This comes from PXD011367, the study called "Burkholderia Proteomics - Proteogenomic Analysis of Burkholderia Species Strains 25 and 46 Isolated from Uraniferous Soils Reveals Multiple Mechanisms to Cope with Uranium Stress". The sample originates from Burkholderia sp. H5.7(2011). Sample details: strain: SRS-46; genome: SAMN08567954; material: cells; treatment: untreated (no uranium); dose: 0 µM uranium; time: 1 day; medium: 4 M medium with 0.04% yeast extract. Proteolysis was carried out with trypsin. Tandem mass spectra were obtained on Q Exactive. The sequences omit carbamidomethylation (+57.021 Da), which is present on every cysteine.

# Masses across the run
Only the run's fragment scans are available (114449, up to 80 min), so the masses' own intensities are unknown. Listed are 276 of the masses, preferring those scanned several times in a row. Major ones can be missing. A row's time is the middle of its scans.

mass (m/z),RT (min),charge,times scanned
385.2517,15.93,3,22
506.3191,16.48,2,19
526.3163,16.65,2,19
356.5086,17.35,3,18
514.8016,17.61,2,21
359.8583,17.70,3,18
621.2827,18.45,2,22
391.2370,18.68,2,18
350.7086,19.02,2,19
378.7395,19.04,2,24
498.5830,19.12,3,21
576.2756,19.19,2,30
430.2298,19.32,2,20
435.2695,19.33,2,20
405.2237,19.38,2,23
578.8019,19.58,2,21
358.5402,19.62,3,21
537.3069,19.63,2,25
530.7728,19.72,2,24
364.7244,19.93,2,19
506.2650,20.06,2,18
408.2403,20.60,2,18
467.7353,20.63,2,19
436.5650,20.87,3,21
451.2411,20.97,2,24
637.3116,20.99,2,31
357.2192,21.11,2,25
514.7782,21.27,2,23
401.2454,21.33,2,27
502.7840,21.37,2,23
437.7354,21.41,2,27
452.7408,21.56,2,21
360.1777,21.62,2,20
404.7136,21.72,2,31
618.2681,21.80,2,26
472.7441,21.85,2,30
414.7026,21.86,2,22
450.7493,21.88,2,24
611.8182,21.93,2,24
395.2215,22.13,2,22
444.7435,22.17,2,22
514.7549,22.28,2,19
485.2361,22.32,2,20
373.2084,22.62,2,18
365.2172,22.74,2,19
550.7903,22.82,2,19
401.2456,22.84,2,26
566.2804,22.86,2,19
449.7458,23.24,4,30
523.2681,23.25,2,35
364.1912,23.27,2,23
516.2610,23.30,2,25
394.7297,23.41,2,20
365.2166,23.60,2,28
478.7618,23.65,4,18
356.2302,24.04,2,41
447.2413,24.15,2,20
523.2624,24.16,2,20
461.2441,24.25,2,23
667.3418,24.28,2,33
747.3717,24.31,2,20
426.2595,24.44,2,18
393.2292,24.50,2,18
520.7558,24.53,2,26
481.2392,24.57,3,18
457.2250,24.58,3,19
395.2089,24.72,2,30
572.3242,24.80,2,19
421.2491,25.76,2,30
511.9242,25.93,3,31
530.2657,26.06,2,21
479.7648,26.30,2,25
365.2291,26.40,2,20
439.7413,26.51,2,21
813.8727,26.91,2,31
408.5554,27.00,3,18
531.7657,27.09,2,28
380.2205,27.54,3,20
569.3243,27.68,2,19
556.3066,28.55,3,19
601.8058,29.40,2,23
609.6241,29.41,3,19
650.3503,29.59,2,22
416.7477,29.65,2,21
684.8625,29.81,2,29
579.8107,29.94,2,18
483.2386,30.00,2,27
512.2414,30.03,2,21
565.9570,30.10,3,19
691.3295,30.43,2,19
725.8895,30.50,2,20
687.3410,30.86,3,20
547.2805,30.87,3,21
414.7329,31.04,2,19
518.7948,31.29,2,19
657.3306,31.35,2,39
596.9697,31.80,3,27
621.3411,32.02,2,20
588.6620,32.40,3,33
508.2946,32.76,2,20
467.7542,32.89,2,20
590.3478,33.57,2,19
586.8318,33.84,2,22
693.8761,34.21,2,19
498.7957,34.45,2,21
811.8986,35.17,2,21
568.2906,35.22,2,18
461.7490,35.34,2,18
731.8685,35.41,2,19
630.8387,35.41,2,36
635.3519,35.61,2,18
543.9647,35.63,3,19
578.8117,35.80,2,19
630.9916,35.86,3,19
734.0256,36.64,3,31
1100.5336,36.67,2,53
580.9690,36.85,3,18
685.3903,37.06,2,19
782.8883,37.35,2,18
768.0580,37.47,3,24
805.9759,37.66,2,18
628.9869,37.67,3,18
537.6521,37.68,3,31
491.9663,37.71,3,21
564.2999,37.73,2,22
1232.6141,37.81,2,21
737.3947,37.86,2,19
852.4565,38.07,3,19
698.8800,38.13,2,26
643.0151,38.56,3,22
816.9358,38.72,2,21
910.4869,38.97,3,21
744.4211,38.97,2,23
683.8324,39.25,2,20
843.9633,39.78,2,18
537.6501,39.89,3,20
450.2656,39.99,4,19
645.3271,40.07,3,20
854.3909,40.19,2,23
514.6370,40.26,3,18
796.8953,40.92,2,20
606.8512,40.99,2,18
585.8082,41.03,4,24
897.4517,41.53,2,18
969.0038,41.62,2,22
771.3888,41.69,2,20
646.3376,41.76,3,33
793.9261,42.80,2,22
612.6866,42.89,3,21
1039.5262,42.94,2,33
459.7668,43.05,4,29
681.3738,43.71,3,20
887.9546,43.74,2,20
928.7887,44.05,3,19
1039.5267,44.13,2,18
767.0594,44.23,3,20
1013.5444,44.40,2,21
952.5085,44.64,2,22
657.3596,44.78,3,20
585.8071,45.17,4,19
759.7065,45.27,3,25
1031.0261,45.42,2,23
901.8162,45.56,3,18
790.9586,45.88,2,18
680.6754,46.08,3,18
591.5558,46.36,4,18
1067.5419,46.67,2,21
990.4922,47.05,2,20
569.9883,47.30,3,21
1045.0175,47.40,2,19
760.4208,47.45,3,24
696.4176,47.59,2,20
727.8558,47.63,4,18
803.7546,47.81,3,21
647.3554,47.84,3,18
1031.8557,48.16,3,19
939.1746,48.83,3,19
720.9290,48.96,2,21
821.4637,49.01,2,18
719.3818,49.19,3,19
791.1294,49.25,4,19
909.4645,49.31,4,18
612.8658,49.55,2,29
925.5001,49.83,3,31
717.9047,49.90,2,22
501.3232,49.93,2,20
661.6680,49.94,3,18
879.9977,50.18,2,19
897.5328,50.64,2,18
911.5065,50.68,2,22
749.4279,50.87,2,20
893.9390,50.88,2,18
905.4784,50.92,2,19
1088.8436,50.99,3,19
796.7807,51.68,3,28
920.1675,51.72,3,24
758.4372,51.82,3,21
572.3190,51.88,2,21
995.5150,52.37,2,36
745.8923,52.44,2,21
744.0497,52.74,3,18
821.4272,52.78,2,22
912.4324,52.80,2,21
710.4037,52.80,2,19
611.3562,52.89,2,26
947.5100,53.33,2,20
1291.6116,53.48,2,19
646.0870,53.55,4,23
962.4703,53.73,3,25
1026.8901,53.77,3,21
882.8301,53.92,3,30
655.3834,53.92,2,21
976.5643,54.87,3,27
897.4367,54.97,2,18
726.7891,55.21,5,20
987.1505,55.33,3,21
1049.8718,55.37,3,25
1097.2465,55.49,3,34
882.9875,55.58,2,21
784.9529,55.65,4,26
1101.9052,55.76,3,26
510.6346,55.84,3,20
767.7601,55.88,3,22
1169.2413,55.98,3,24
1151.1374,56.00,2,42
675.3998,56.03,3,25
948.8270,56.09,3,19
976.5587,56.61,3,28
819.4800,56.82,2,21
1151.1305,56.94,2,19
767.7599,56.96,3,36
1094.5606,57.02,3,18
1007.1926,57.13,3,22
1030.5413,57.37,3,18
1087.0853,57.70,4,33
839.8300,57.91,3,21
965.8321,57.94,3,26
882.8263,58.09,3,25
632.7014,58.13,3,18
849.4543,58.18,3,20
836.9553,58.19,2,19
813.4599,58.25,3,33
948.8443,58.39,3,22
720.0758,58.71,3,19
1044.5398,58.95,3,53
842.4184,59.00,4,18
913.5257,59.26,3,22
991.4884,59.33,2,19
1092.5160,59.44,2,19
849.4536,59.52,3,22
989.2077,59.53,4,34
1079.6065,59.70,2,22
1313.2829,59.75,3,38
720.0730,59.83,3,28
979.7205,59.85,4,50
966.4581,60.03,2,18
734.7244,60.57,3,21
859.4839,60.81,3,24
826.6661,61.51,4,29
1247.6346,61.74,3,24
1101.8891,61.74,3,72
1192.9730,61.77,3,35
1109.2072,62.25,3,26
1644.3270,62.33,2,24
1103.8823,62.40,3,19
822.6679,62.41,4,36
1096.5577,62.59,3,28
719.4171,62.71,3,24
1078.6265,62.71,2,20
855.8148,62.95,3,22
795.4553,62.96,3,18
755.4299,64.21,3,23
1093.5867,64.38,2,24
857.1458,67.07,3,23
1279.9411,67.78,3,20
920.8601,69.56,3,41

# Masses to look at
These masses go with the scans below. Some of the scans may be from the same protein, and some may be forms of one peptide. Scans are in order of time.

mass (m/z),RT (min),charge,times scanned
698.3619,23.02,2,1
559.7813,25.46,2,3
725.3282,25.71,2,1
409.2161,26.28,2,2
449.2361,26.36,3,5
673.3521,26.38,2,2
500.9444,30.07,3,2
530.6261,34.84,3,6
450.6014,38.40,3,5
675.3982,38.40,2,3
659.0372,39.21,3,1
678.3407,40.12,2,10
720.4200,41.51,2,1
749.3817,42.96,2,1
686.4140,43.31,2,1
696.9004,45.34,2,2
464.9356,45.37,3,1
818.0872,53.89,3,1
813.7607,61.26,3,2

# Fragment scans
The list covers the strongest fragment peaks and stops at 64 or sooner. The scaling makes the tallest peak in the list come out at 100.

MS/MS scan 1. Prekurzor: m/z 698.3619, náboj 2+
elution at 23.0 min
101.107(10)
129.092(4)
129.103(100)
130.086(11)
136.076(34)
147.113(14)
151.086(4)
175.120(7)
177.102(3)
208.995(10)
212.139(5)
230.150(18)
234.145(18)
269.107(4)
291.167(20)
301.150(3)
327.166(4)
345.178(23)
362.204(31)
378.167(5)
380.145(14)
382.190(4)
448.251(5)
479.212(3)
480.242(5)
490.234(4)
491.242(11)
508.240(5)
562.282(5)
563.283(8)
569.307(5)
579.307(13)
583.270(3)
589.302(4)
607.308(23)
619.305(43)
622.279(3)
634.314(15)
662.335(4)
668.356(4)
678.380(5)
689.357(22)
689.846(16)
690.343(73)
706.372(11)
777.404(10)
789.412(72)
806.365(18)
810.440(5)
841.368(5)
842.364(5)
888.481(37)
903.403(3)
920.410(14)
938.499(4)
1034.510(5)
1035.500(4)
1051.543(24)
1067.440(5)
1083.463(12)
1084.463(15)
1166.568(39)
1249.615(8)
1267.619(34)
Assignment: KTDYVVAGAEAGSK
Probability: 99%
Ion assignments: 129.103 [y1-H2O] | 690.343 [y8] | 789.412 [y9] | 619.305 [y7] | 1166.568 [y12] | 888.481 [y10] | 1267.619 [y13] | 136.076 [imm. Y] | 362.204 [y4] | 1051.543 [y11] | 607.308 [b5] | 345.178 [b3] | 689.357 [p-H2O²⁺] | 291.167 [y3] | 234.145 [y2] | 230.150 [b2] | 689.846 [p-NH3²⁺] | 634.314 [y13²⁺] | 147.113 [y1] | 380.145 [TDY internal] | 491.242 [y5] | 130.086 [y1-NH3] | 706.372 [b6] | 101.107 [a1] | 1249.615 [b13] | 1034.510 [b10] | 562.282 [y6] | 378.167 [DYV internal] | 508.240 [b4] | 480.242 [a4] | 678.380 [a6] | 212.139 [b2-H2O] | 327.166 [b3-H2O] | 589.302 [b5-H2O] | 490.234 [b4-H2O] | 479.212 [TDYV internal] | 301.150 [y7-H2O²⁺]

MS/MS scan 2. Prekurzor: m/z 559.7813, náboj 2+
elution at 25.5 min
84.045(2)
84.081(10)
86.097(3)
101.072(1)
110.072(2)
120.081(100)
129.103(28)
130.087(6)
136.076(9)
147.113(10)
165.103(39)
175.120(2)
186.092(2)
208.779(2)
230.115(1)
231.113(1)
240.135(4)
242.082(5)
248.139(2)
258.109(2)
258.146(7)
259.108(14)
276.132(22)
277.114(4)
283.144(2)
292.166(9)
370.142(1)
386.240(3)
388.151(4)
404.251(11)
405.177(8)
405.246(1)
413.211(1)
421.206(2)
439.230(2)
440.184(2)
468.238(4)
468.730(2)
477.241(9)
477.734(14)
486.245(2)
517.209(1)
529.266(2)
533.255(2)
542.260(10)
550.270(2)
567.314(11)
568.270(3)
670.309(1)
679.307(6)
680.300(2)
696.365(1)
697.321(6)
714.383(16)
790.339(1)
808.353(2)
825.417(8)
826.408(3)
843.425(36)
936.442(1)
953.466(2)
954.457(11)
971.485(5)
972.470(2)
Assignment: FQEFYKEK
Probability: 99%
Ion assignments: 120.081 [imm. F] | 843.425 [y6] | 129.103 [y1-H2O] | 276.132 [b2] | 714.383 [y5] | 477.734 [y7-NH3²⁺] | 259.108 [b2-NH3] | 404.251 [y3] | 567.314 [y4] | 954.457 [y7-NH3] | 84.081 [imm. K-NH3] | 147.113 [y1] | 477.241 [y7-H2O²⁺] | 292.166 [YK internal] | 136.076 [imm. Y] | 825.417 [y6-H2O] | 405.177 [b3] | 258.146 [y2-H2O] | 130.087 [y1-NH3] | 971.485 [y7] | 388.151 [b3-NH3] | 386.240 [y3-H2O] | 258.109 [QE internal] | 421.206 [YKE internal] | 440.184 [EFY internal] | 248.139 [a2] | 84.045 [imm. E-H2O] | 486.245 [y7²⁺] | 953.466 [y7-H2O] | 101.072 [imm. Q] | 413.211 [y6-H2O²⁺] | 230.115 [QE-CO internal]

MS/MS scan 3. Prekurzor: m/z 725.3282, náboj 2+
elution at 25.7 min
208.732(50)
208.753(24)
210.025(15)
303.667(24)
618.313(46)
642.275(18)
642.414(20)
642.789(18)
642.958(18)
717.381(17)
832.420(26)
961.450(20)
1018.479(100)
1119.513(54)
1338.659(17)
Assignment: GDGTTGEDVTENVR
Probability: 90%
Ion assignments: 1018.479 [y9] | 1119.513 [y10] | 618.313 [y5] | 832.420 [y7] | 961.450 [y8] | 717.381 [y6]

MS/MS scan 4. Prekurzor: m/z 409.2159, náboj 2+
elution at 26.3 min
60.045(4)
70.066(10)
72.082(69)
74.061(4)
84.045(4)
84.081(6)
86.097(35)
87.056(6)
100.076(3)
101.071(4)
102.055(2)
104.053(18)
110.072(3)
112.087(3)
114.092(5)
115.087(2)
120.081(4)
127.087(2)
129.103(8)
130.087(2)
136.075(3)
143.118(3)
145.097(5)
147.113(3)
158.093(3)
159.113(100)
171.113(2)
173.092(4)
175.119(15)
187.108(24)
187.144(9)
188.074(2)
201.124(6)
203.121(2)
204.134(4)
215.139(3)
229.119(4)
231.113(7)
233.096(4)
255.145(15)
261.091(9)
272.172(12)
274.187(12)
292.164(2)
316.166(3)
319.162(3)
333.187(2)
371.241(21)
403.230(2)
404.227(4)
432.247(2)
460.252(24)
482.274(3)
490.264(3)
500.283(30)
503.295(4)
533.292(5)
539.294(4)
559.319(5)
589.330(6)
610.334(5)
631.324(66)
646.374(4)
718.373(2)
Assignment: SVMEVPR
Probability: 98%
Ion assignments: 159.113 [a2] | 72.082 [imm. V] | 631.324 [y5] | 500.283 [y4] | 187.108 [b2] | 371.241 [y3] | 104.053 [imm. M] | 175.119 [y1] | 255.145 [y2-NH3] | 272.172 [y2] | 70.066 [imm. P] | 261.091 [ME internal] | 201.124 [EV-CO internal] | 229.119 [EV internal] | 233.096 [ME-CO internal] | 84.045 [imm. E-H2O] | 60.045 [a1] | 482.274 [y4-H2O] | 112.087 [imm. R-NH3] | 316.166 [y5²⁺] | 158.093 [y1-NH3] | 102.055 [imm. E]
Apparently also in the isolation window: AVRPDAIVATGR, 3+, precursor 409.24. Ions: 171.113 [b2] | 333.187 [y3] | 404.227 [y4] | 503.295 [y5] | 539.294 [b5] | 610.334 [b6]

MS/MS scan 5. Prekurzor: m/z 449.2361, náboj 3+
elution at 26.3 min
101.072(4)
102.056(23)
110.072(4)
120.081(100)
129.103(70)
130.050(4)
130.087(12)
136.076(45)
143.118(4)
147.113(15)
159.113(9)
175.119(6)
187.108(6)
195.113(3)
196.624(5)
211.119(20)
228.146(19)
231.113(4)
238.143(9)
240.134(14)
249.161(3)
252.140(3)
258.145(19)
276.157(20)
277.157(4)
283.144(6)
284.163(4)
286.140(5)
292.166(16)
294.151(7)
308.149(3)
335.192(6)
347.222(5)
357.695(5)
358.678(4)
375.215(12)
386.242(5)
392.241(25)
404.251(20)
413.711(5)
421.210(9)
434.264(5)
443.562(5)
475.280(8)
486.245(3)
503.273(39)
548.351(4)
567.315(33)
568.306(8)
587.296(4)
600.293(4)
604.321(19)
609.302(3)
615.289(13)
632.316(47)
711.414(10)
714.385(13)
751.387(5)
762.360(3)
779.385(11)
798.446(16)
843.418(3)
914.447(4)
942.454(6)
Against scan 2, the neutral mass is about 227.14 Da heavier. Shared peaks include scan 2's y1, y3, y4, y5, y6 and y7²⁺. Shifted by that mass: scan 2's b2 to 503.273 (b4 here), b3 to 632.316 (b5 here).
Assignment: ARFQEFYKEK
Probability: 99%
Ion assignments: 120.081 [imm. F] | 129.103 [y1-H2O] | 632.316 [b5] | 136.076 [imm. Y] | 503.273 [b4] | 567.315 [y4] | 102.056 [imm. E] | 404.251 [y3] | 211.119 [b2-NH3] | 276.157 [y2] | 604.321 [a5] | 258.145 [y2-H2O] | 228.146 [b2] | 292.166 [YK internal] | 147.113 [y1] | 714.385 [y5] | 615.289 [b5-NH3] | 130.087 [y1-NH3] | 375.215 [b3] | 779.385 [b6] | 421.210 [YKE internal] | 475.280 [a4] | 942.454 [b7] | 386.242 [y3-H2O] | 443.562 [p-NH3³⁺] | 347.222 [a3] | 357.695 [y5²⁺] | 751.387 [a6] | 284.163 [y4²⁺] | 101.072 [imm. Q] | 914.447 [a7] | 600.293 [b9²⁺] | 762.360 [b6-NH3] | 252.140 [b4²⁺] | 843.418 [y6] | 308.149 [b5-NH3²⁺] | 486.245 [y7²⁺]

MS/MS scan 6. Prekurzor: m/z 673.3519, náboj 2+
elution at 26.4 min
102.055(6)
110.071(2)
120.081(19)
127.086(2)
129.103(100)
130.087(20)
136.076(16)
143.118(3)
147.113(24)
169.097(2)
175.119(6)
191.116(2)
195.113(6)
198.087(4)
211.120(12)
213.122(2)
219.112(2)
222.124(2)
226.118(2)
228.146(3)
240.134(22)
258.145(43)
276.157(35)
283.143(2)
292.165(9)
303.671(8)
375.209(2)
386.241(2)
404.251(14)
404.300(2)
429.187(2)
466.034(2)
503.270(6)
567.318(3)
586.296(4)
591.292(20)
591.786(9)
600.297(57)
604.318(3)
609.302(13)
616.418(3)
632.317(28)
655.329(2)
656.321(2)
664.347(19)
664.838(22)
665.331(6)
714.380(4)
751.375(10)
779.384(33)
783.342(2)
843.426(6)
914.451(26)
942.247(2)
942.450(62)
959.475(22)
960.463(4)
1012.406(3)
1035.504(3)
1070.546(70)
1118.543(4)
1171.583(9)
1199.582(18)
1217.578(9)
Same neutral mass as scan 5, at another charge and at about the same time. Shared peaks include scan 5's b7, b9²⁺, y1, y2, y3, y4, y5 and y6.
Assignment: ARFQEFYKEK
Probability: 99%
Ion assignments: 129.103 [y1-H2O] | 1070.546 [b8] | 942.450 [b7] | 600.297 [b9²⁺] | 258.145 [y2-H2O] | 276.157 [y2] | 779.384 [b6] | 632.317 [b5] | 914.451 [a7] | 147.113 [y1] | 664.838 [p-NH3²⁺] | 591.292 [b9-H2O²⁺] | 130.087 [y1-NH3] | 120.081 [imm. F] | 664.347 [p-H2O²⁺] | 1199.582 [b9] | 136.076 [imm. Y] | 404.251 [y3] | 211.120 [b2-NH3] | 292.165 [YK internal] | 591.786 [b9-NH3²⁺] | 843.426 [y6] | 503.270 [b4] | 102.055 [imm. E] | 714.380 [y5] | 1118.543 [y8] | 567.318 [y4] | 604.318 [a5] | 228.146 [b2] | 375.209 [b3] | 386.241 [y3-H2O]

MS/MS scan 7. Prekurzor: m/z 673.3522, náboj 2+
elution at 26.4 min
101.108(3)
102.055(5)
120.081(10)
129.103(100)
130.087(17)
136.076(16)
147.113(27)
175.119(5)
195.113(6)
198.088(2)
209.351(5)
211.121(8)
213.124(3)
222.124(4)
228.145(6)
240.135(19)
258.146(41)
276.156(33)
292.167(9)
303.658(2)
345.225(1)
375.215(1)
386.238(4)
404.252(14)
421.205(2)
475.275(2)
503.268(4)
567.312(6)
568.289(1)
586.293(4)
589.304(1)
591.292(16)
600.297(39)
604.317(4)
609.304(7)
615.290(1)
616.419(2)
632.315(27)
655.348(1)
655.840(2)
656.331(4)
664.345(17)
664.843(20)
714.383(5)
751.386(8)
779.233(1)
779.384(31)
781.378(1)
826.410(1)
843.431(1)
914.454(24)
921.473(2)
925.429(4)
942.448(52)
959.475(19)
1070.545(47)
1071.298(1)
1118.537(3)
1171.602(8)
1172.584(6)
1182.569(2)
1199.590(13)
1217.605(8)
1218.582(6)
Same precursor as scan 6 and at about the same time. Recurring here: that scan's b9, b9²⁺, y1, y2, y3, y4, y5 and y6.
Assignment: ARFQEFYKEK
Probability: 99%
Ion assignments: 129.103 [y1-H2O] | 942.448 [b7] | 1070.545 [b8] | 258.146 [y2-H2O] | 600.297 [b9²⁺] | 276.156 [y2] | 779.384 [b6] | 147.113 [y1] | 632.315 [b5] | 914.454 [a7] | 664.843 [p-NH3²⁺] | 130.087 [y1-NH3] | 664.345 [p-H2O²⁺] | 136.076 [imm. Y] | 591.292 [b9-H2O²⁺] | 404.252 [y3] | 1199.590 [b9] | 120.081 [imm. F] | 292.167 [YK internal] | 211.121 [b2-NH3] | 751.386 [a6] | 567.312 [y4] | 228.145 [b2] | 102.055 [imm. E] | 714.383 [y5] | 604.317 [a5] | 386.238 [y3-H2O] | 925.429 [b7-NH3] | 503.268 [b4] | 101.108 [imm. K] | 1182.569 [b9-NH3] | 475.275 [a4] | 843.431 [y6] | 375.215 [b3] | 615.290 [b5-NH3]

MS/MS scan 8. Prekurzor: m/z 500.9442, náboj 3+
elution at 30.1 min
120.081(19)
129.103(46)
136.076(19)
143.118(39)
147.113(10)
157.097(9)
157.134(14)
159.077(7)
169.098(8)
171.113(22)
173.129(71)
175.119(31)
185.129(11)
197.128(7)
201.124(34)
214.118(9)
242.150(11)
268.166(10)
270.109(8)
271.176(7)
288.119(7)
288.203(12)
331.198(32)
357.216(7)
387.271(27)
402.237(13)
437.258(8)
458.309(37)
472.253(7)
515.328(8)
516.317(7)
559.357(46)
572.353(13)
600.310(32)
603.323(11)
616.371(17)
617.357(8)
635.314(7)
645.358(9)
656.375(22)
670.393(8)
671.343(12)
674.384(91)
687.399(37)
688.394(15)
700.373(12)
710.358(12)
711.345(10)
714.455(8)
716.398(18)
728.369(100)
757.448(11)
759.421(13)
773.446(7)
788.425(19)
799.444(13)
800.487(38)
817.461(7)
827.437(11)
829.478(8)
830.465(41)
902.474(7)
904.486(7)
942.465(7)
Assignment: QRLSDAGVDTAVIR
Probability: 99%
Ion assignments: 728.369 [b7] | 674.384 [y6] | 173.129 [LS-CO internal] | 129.103 [GV-CO internal] | 559.357 [y5] | 143.118 [AV-CO internal] | 458.309 [y4] | 201.124 [LS internal] | 600.310 [b5] | 175.119 [y1] | 387.271 [y3] | 656.375 [y6-H2O] | 171.113 [AV internal] | 799.444 [a8] | 710.358 [b7-H2O] | 700.373 [a7] | 288.203 [y2] | 671.343 [b6] | 827.437 [b8] | 711.345 [b7-NH3] | 157.097 [GV internal] | 270.109 [DTA-H2O internal] | 773.446 [y7] | 942.465 [b9] | 288.119 [DTA internal] | 271.176 [y2-NH3] | 472.253 [RLSD internal]
Apparently also in the isolation window: ATLAELGQAK, 2+, precursor 501.29. Ions: 147.113 [y1] | 357.216 [b4] | 516.317 [y5] | 645.358 [y6] | 716.398 [y7] | 829.478 [y8]

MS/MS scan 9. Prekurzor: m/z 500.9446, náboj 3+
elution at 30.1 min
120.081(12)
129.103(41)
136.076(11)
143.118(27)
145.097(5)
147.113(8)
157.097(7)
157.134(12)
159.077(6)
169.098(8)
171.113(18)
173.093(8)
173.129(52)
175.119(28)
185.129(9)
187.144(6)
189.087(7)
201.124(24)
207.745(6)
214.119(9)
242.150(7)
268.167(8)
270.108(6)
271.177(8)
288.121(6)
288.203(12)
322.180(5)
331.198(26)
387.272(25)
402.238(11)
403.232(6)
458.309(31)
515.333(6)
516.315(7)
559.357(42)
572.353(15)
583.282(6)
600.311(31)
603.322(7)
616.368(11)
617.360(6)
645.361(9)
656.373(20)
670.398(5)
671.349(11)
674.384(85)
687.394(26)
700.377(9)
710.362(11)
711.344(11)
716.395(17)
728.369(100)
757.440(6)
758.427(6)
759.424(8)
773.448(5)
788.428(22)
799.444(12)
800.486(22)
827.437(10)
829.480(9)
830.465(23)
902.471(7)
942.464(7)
Same precursor as scan 8 and at about the same time. Recurring here: that scan's b9, y1, y2, y3, y4, y5, y6 and y7.
Assignment: QRLSDAGVDTAVIR
Probability: 99%
Ion assignments: 728.369 [b7] | 674.384 [y6] | 173.129 [LS-CO internal] | 559.357 [y5] | 129.103 [GV-CO internal] | 600.311 [b5] | 458.309 [y4] | 175.119 [y1] | 143.118 [AV-CO internal] | 387.272 [y3] | 201.124 [LS internal] | 656.373 [y6-H2O] | 171.113 [AV internal] | 288.203 [y2] | 799.444 [a8] | 671.349 [b6] | 711.344 [b7-NH3] | 710.362 [b7-H2O] | 827.437 [b8] | 700.377 [a7] | 271.177 [y2-NH3] | 157.097 [GV internal] | 942.464 [b9] | 288.121 [DTA internal] | 270.108 [DTA-H2O internal] | 583.282 [b5-NH3] | 773.448 [y7]
Apparently also in the isolation window: ATLAELGQAK, 2+, precursor 501.29. Ions: 147.113 [y1] | 173.093 [b2] | 403.232 [y4] | 516.315 [y5] | 645.361 [y6] | 716.395 [y7] | 829.480 [y8]

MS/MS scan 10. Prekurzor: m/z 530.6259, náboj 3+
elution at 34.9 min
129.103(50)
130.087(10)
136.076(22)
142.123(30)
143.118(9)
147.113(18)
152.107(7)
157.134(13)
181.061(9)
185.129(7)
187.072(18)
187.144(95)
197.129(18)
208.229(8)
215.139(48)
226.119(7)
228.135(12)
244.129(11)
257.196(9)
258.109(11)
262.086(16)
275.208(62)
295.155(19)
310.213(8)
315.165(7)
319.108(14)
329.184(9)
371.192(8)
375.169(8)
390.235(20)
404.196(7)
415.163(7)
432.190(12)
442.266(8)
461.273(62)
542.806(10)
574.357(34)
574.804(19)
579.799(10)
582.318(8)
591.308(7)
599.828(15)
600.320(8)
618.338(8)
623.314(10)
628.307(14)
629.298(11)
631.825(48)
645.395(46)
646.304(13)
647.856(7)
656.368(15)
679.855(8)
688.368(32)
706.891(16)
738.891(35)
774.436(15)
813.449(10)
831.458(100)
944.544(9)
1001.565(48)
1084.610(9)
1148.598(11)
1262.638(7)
Assignment: ITLNM[Oxidation]GLGEAIADKK
Probability: 99%
Ion assignments: 831.458 [y8] | 187.144 [a2] | 275.208 [y2] | 461.273 [y4] | 129.103 [y1-H2O] | 215.139 [b2] | 631.825 [y12²⁺] | 1001.565 [y10] | 645.395 [y6] | 738.891 [y14²⁺] | 574.357 [y5] | 688.368 [y13²⁺] | 390.235 [y3] | 574.804 [y11²⁺] | 187.072 [GE internal] | 147.113 [y1] | 197.129 [b2-H2O] | 262.086 [NM[Oxidation] internal] | 706.891 [y14-CH4SO²⁺] | 774.436 [y7] | 656.368 [y13-CH4SO²⁺] | 599.828 [y12-CH4SO²⁺] | 319.108 [NM[Oxidation]G internal] | 628.307 [b6-H2O] | 157.134 [AI-CO internal] | 228.135 [LN internal] | 432.190 [LNM[Oxidation]G internal] | 258.109 [GEA internal] | 244.129 [DK internal] | 1148.598 [y11] | 629.298 [b6-NH3] | 813.449 [y8-H2O] | 130.087 [y1-NH3] | 623.314 [y12-NH3²⁺] | 542.806 [y11-CH4SO²⁺] | 257.196 [y2-H2O] | 329.184 [TLN internal] | 944.544 [y9] | 371.192 [LGEA internal] | 310.213 [b3-H2O] | 679.855 [y13-NH3²⁺] | 442.266 [b4] | 375.169 [LNM[Oxidation] internal] | 315.165 [ADK internal] | 1262.638 [y12] | 185.129 [AI internal]

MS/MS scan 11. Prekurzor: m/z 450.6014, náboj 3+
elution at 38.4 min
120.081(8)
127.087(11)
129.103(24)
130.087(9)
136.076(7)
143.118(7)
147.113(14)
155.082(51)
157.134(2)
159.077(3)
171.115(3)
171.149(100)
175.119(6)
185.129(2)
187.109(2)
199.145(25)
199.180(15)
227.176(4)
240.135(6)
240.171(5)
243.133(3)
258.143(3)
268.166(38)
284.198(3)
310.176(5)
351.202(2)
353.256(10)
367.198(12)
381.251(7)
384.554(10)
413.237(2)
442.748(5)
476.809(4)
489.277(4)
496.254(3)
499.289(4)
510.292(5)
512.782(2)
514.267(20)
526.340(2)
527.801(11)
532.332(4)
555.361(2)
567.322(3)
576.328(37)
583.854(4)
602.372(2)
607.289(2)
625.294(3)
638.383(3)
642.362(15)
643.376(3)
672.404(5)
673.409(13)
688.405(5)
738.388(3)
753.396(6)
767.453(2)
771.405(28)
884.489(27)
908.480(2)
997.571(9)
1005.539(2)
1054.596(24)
Assignment: VVPGLIEKFGYK
Probability: 99%
Ion assignments: 171.149 [a2] | 155.082 [PG internal] | 268.166 [PGL internal] | 576.328 [y10²⁺] | 771.405 [y6] | 884.489 [y7] | 199.145 [b2] | 129.103 [y1-H2O] | 1054.596 [y9] | 514.267 [y4] | 199.180 [LI-CO internal] | 642.362 [y5] | 147.113 [y1] | 367.198 [y3] | 527.801 [y9²⁺] | 127.087 [PG-CO internal] | 384.554 [y10³⁺] | 130.087 [y1-NH3] | 997.571 [y8] | 120.081 [imm. F] | 381.251 [PGLI internal] | 136.076 [imm. Y] | 753.396 [y6-H2O] | 240.135 [EK-H2O internal] | 442.748 [y7²⁺] | 310.176 [y2] | 510.292 [PGLIE internal] | 227.176 [LI internal] | 499.289 [y8²⁺] | 638.383 [PGLIEK internal] | 567.322 [y10-H2O²⁺] | 284.198 [GLI internal] | 243.133 [IE internal] | 496.254 [y4-H2O] | 258.143 [EK internal] | 413.237 [GLIE internal]

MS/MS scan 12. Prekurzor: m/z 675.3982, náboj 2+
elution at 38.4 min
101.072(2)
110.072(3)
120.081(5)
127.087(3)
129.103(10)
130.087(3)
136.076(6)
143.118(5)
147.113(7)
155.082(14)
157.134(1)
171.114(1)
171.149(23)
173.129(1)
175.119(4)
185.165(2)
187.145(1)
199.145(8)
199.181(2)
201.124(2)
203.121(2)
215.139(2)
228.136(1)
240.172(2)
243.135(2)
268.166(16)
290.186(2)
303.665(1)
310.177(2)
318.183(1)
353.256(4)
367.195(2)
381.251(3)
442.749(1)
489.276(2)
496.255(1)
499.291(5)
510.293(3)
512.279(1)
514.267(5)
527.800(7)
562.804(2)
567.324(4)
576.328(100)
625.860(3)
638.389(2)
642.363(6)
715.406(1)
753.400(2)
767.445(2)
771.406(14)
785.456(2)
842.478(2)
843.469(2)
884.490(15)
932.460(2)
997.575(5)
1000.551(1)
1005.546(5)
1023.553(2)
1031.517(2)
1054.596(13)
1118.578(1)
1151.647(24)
Same neutral mass as scan 11, at another charge and at about the same time. Shared peaks include scan 11's y6, y7, y7²⁺, y8, y8²⁺, y9, y9²⁺ and y10²⁺.
Assignment: VVPGLIEKFGYK
Probability: 99%
Ion assignments: 576.328 [y10²⁺] | 1151.647 [y10] | 171.149 [a2] | 268.166 [PGL internal] | 884.490 [y7] | 155.082 [PG internal] | 771.406 [y6] | 1054.596 [y9] | 129.103 [y1-H2O] | 199.145 [b2] | 527.800 [y9²⁺] | 147.113 [y1] | 642.363 [y5] | 136.076 [imm. Y] | 514.267 [y4] | 997.575 [y8] | 120.081 [imm. F] | 143.118 [GL-CO internal] | 499.291 [y8²⁺] | 567.324 [y10-H2O²⁺] | 381.251 [PGLI internal] | 130.087 [y1-NH3] | 510.293 [PGLIE internal] | 127.087 [PG-CO internal] | 625.860 [y11²⁺] | 367.195 [y3] | 638.389 [PGLIEK internal] | 753.400 [y6-H2O] | 243.135 [IE internal] | 215.139 [IE-CO internal] | 310.177 [y2] | 171.114 [GL internal] | 442.749 [y7²⁺] | 496.255 [y4-H2O]

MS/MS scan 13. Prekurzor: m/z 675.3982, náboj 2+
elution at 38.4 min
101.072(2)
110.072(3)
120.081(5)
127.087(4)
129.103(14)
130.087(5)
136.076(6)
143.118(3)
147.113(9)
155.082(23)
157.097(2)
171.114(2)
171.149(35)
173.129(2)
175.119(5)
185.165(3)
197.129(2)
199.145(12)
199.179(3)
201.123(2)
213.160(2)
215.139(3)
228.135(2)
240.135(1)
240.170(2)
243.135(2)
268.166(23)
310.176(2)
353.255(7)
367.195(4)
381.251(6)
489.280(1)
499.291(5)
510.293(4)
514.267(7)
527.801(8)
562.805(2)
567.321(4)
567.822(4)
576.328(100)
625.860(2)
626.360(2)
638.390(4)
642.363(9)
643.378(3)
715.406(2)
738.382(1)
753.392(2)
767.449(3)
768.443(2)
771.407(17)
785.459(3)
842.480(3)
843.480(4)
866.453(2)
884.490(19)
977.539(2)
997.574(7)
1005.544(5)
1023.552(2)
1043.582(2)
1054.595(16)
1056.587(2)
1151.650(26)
Same precursor as scan 12 and at about the same time. The peaks in common include scan 12's y7, y8, y8²⁺, y9, y9²⁺, y10, y10²⁺ and y11²⁺.
Assignment: VVPGLIEKFGYK
Probability: 99%
Ion assignments: 576.328 [y10²⁺] | 171.149 [a2] | 1151.650 [y10] | 268.166 [PGL internal] | 155.082 [PG internal] | 884.490 [y7] | 771.407 [y6] | 1054.595 [y9] | 129.103 [y1-H2O] | 199.145 [b2] | 147.113 [y1] | 642.363 [y5] | 527.801 [y9²⁺] | 997.574 [y8] | 514.267 [y4] | 381.251 [PGLI internal] | 136.076 [imm. Y] | 499.291 [y8²⁺] | 120.081 [imm. F] | 130.087 [y1-NH3] | 127.087 [PG-CO internal] | 638.390 [PGLIEK internal] | 567.822 [y10-H2O²⁺ 13C] | 567.321 [y10-H2O²⁺] | 367.195 [y3] | 510.293 [PGLIE internal] | 143.118 [GL-CO internal] | 215.139 [IE-CO internal] | 310.176 [y2] | 626.360 [y11²⁺ 13C] | 243.135 [IE internal] | 753.392 [y6-H2O] | 171.114 [GL internal] | 197.129 [VP internal] | 625.860 [y11²⁺]

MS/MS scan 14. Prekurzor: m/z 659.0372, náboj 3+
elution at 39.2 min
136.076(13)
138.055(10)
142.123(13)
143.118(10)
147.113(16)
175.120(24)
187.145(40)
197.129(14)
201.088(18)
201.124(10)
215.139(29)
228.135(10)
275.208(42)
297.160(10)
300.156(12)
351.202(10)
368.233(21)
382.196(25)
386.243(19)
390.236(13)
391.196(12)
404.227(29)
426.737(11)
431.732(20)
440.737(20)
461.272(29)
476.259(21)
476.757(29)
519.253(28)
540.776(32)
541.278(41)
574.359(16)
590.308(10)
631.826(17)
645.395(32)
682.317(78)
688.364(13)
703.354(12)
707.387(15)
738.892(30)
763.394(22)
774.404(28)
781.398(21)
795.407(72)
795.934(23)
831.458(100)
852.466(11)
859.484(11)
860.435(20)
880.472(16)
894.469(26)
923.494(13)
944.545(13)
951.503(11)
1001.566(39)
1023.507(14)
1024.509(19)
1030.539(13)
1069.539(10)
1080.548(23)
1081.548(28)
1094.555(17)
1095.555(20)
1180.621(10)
Against scan 10, this peptide measures about 385.23 Da heavier. Shared peaks include that scan's y5, y6, y8, y9, y10, y12²⁺, y13²⁺ and y14²⁺.
Assignment: ITK[Carbamyl]ITLNM[Oxidation]GLGEAIADKK
Probability: 90%
Ion assignments: 831.458 [y8] | 275.208 [y2] | 187.145 [a2] | 1001.566 [y10] | 645.395 [y6] | 738.892 [y14²⁺] | 461.272 [y4] | 215.139 [b2] | 368.233 [b3-H2O] | 386.243 [b3] | 631.826 [y12²⁺] | 147.113 [y1] | 574.359 [y5] | 197.129 [b2-H2O] | 944.545 [y9] | 390.236 [y3] | 688.364 [y13²⁺] | 300.156 [LGE internal] | 228.135 [GLG internal]

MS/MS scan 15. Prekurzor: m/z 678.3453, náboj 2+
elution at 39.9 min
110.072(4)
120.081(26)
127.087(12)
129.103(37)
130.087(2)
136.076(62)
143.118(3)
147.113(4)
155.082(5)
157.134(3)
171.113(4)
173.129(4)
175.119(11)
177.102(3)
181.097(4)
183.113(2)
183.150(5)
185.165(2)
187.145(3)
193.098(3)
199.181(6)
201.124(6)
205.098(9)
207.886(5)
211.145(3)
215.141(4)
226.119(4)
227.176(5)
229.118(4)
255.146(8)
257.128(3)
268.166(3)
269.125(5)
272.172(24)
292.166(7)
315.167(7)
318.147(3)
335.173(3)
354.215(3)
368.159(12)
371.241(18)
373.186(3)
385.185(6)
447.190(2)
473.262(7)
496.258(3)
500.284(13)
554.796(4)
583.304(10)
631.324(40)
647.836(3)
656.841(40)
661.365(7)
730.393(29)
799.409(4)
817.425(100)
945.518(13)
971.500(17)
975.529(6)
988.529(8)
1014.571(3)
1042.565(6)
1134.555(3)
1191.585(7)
Against scan 4, this peptide measures about 538.26 Da heavier. Recurring here: scan 4's y1, y2, y3, y4 and y5.
Assignment: FGYK[Carbamyl]SVMEVPR
Probability: 85%
Runners-up: something else (15%)
Ion assignments: 817.425 [y7] | 136.076 [imm. Y] | 631.324 [y5] | 730.393 [y6] | 120.081 [imm. F] | 272.172 [y2] | 371.241 [y3] | 971.500 [y8-NH3] | 500.284 [y4] | 368.159 [b3] | 175.119 [y1] | 205.098 [b2] | 988.529 [y8] | 255.146 [y2-NH3] | 1191.585 [y10-NH3] | 201.124 [EV-CO internal] | 799.409 [y7-H2O] | 229.118 [EV internal] | 177.102 [a2] | 1134.555 [y9-NH3] | 318.147 [SVM internal] | 335.173 [YK[Carbamyl] internal] | 354.215 [y3-NH3] | 447.190 [SVME internal]

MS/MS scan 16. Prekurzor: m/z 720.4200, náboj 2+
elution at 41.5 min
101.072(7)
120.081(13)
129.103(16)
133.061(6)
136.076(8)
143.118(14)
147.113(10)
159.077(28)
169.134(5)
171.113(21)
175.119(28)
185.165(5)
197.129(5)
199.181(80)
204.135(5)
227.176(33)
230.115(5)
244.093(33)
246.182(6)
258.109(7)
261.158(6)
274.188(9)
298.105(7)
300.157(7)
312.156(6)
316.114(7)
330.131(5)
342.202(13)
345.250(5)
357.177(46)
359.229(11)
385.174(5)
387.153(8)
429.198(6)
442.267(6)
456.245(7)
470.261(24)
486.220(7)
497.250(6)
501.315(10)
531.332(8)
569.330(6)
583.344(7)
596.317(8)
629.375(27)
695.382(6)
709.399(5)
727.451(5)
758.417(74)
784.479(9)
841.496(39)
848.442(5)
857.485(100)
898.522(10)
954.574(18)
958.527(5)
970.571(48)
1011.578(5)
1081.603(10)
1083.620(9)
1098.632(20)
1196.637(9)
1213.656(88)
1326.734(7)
Assignment: IIDQLVEQNLVR
Probability: 50%
Runners-up: IIDQLVEQNIVR (50%)
Ion assignments (best match): 857.485 [y7] | 1213.656 [y10] | 199.181 [a2] | 758.417 [y6] | 970.571 [y8] | 357.177 [IDQ internal] | 244.093 [DQ internal] | 227.176 [b2] | 175.119 [y1] | 629.375 [y5] | 470.261 [b4] | 1098.632 [y9] | 342.202 [b3] | 501.315 [y4] | 1081.603 [y9-NH3] | 1196.637 [y10-NH3] | 274.188 [y2] | 1326.734 [y11] | 583.344 [b5] | 456.245 [DQLV internal] | 101.072 [imm. Q] | 258.109 [EQ internal] | 442.267 [a4] | 230.115 [EQ-CO internal]

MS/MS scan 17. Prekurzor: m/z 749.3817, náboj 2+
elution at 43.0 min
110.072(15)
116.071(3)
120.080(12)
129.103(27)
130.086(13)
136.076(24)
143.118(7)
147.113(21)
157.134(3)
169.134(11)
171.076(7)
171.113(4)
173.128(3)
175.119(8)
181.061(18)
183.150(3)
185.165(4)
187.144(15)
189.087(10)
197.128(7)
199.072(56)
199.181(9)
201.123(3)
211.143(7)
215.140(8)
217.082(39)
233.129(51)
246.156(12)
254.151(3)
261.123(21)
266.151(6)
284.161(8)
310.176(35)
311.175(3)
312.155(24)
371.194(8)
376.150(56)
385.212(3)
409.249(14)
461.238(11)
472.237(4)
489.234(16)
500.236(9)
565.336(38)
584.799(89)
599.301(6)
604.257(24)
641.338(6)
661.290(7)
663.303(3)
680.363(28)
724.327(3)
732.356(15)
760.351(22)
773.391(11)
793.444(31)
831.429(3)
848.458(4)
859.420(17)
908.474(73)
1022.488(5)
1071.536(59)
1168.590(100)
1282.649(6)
Assignment: ESLPYDIDGVVYK
Probability: 99%
Ion assignments: 1168.590 [y10] | 584.799 [y10²⁺] | 908.474 [y8] | 1071.536 [y9] | 199.072 [b2-H2O] | 376.150 [PYD internal] | 233.129 [PY-CO internal] | 217.082 [b2] | 565.336 [y5] | 310.176 [y2] | 793.444 [y7] | 680.363 [y6] | 129.103 [y1-H2O] | 312.155 [b3-H2O] | 136.076 [imm. Y] | 261.123 [PY internal] | 147.113 [y1] | 489.234 [LPYD internal] | 409.249 [y3] | 130.086 [y1-NH3] | 461.238 [SLPY internal] | 189.087 [a2] | 371.194 [DGVV internal] | 211.143 [LP internal] | 641.338 [y11²⁺] | 183.150 [LP-CO internal] | 201.123 [SL internal] | 173.128 [SL-CO internal] | 385.212 [IDGV internal]

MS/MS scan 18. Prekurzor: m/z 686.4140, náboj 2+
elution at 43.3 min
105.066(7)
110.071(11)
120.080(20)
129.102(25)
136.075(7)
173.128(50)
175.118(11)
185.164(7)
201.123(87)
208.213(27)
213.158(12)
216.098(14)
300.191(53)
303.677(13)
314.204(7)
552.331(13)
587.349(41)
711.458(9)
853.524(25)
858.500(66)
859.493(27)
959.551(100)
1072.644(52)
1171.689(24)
Assignment: TVVLTGTLPTLTR
Probability: 99%
Ion assignments: 959.551 [y9] | 201.123 [b2] | 858.500 [y8] | 300.191 [b3] | 173.128 [a2] | 587.349 [y5] | 213.158 [VL internal] | 175.118 [y1] | 314.204 [VLT internal] | 185.164 [VL-CO internal]

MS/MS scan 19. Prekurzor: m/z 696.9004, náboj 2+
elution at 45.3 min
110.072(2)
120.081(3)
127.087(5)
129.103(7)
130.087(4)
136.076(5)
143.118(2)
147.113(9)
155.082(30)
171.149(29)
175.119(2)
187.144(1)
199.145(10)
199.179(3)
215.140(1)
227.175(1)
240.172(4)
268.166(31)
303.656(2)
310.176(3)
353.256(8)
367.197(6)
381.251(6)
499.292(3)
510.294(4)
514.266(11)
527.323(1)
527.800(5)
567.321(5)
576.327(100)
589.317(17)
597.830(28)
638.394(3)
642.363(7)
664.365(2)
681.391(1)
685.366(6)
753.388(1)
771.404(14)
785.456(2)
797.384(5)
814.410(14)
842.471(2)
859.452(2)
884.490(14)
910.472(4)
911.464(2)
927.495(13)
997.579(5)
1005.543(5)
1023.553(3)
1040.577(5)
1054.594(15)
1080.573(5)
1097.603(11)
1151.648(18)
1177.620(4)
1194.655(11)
Assignment: no peptide assigned

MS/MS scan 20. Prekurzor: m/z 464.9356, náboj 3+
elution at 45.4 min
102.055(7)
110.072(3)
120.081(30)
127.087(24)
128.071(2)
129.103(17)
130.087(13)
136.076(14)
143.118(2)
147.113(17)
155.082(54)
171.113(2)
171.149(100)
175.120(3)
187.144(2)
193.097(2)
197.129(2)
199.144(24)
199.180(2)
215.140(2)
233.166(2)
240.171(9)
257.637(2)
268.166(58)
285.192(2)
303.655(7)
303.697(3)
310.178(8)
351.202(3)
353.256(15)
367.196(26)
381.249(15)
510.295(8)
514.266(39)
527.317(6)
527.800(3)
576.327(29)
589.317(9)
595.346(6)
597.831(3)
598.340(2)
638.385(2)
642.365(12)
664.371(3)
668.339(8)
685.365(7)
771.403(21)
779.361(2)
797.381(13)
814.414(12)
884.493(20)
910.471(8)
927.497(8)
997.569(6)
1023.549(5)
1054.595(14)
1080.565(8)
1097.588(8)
Assignment: no reliable match

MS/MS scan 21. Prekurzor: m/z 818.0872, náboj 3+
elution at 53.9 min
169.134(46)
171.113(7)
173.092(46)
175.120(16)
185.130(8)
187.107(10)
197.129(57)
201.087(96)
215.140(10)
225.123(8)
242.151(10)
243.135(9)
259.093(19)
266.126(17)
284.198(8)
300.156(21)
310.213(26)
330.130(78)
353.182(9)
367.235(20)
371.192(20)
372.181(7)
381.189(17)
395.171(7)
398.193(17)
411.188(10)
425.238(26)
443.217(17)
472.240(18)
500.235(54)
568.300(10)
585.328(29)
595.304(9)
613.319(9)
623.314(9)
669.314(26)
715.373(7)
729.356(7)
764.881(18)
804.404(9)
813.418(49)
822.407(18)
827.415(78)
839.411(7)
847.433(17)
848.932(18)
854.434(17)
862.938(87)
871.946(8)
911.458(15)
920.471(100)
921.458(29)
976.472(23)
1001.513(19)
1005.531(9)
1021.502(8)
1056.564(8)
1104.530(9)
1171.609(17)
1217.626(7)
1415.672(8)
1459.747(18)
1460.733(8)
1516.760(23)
Assignment: AEELGIPVLDEDGLHQLLEGHAP
Probability: 99%
Ion assignments: 920.471 [y17²⁺] | 201.087 [b2] | 862.938 [y16-H2O²⁺] | 330.130 [b3] | 197.129 [PV internal] | 500.235 [b5] | 173.092 [a2] | 169.134 [PV-CO internal] | 585.328 [a6] | 425.238 [PVLD internal] | 310.213 [IPV internal] | 669.314 [PVLDED internal] | 300.156 [ELG internal] | 367.235 [GIPV internal] | 1001.513 [y9] | 259.093 [EE internal] | 822.407 [y15²⁺] | 472.240 [a5] | 1171.609 [y11] | 443.217 [b4] | 266.126 [HQ internal] | 381.189 [y4] | 847.433 [y8-NH3] | 911.458 [y17-H2O²⁺] | 215.140 [EL-CO internal] | 242.151 [QL internal] | 187.107 [y2] | 613.319 [b6] | 1005.531 [y19²⁺] | 623.314 [y6] | 243.135 [EL internal] | 595.304 [b6-H2O] | 284.198 [LGI internal] | 871.946 [y16²⁺] | 225.123 [EL-H2O internal] | 1415.672 [y13] | 171.113 [LG internal] | 395.171 [EGHA internal]

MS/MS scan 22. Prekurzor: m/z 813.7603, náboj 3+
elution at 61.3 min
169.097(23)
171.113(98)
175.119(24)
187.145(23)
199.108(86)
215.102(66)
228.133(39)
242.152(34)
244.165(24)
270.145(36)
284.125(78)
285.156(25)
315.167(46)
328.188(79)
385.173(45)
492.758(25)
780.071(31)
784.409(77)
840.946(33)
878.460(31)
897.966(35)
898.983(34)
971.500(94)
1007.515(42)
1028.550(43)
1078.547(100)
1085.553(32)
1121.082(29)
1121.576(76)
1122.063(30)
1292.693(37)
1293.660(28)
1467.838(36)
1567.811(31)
Assignment: TPADLFNLGFATLAELDRFAEK
Probability: 99%
Ion assignments: 1078.547 [y9] | 171.113 [a2] | 971.500 [y17²⁺] | 199.108 [b2] | 284.125 [PAD internal] | 784.409 [y14²⁺] | 1121.576 [y20²⁺ 13C] | 385.173 [b4] | 1007.515 [y8] | 228.133 [NL internal] | 1292.693 [y11] | 270.145 [b3] | 897.966 [y16²⁺] | 242.152 [a3] | 840.946 [y15²⁺] | 1085.553 [y19²⁺] | 780.071 [y21³⁺] | 1567.811 [y14] | 878.460 [y7] | 1121.082 [y20²⁺] | 285.156 [NLG internal] | 169.097 [PA internal]

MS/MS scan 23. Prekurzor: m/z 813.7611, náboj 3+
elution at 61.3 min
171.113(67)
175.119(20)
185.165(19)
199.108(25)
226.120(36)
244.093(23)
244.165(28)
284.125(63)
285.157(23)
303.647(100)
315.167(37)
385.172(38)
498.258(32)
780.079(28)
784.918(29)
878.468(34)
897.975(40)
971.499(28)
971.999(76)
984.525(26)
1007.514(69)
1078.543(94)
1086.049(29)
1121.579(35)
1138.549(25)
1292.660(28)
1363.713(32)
The same precursor as scan 22 and at about the same time. Recurring here: scan 22's b2, b4, y7, y8, y9, y16²⁺ and y17²⁺.
Assignment: TPADLFNLGFATLAELDRFAEK
Probability: 90%
Ion assignments: 1078.543 [y9] | 1007.514 [y8] | 171.113 [a2] | 284.125 [PAD internal] | 897.975 [y16²⁺] | 385.172 [b4] | 878.468 [y7] | 498.258 [b5] | 1363.713 [y12] | 1292.660 [y11] | 971.499 [y17²⁺] | 199.108 [b2] | 1138.549 [b21-NH3²⁺] | 285.157 [NLG internal]

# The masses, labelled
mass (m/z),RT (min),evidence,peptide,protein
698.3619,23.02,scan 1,KTDYVVAGAEAGSK,ligA
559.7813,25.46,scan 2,FQEFYKEK,rplE
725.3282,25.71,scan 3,GDGTTGEDVTENVR,ligA
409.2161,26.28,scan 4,SVMEVPR,rplE
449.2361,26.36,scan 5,ARFQEFYKEK,rplE
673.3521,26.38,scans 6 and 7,ARFQEFYKEK,rplE
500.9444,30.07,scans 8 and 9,QRLSDAGVDTAVIR,Sporulation domain-containing protein (A0AAE8NGR4)
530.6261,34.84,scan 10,ITLNM[Oxidation]GLGEAIADKK,rplE
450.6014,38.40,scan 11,VVPGLIEKFGYK,rplE
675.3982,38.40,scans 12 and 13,VVPGLIEKFGYK,rplE
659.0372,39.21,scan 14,ITK[Carbamyl]ITLNM[Oxidation]GLGEAIADKK,rplE
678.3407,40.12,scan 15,FGYK[Carbamyl]SVMEVPR,rplE
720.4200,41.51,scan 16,IIDQLVEQNLVR (I or L uncertain),a variant or close relative of ligA
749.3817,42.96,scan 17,ESLPYDIDGVVYK,ligA
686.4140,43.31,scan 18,TVVLTGTLPTLTR,ligA
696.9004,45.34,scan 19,unknown,-
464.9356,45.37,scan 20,unknown,-
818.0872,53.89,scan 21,AEELGIPVLDEDGLHQLLEGHAP,a variant or close relative of ligA
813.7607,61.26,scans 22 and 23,TPADLFNLGFATLAELDRFAEK,ligA

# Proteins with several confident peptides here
- Scans 1, 3, 16, 17, 18, 21, 22 and 23: 7 peptides of DNA ligase (ligA, A0A2S8IZ39, Burkholderia cepacia) or of its close relatives.
- Scans 2, 4, 5, 6, 7, 10, 11, 12, 13, 14 and 15: 7 peptides of Large ribosomal subunit protein uL5 (rplE, A0A118N580, Burkholderia ubonensis). These scans cover residues 2-48 of its 179 residues.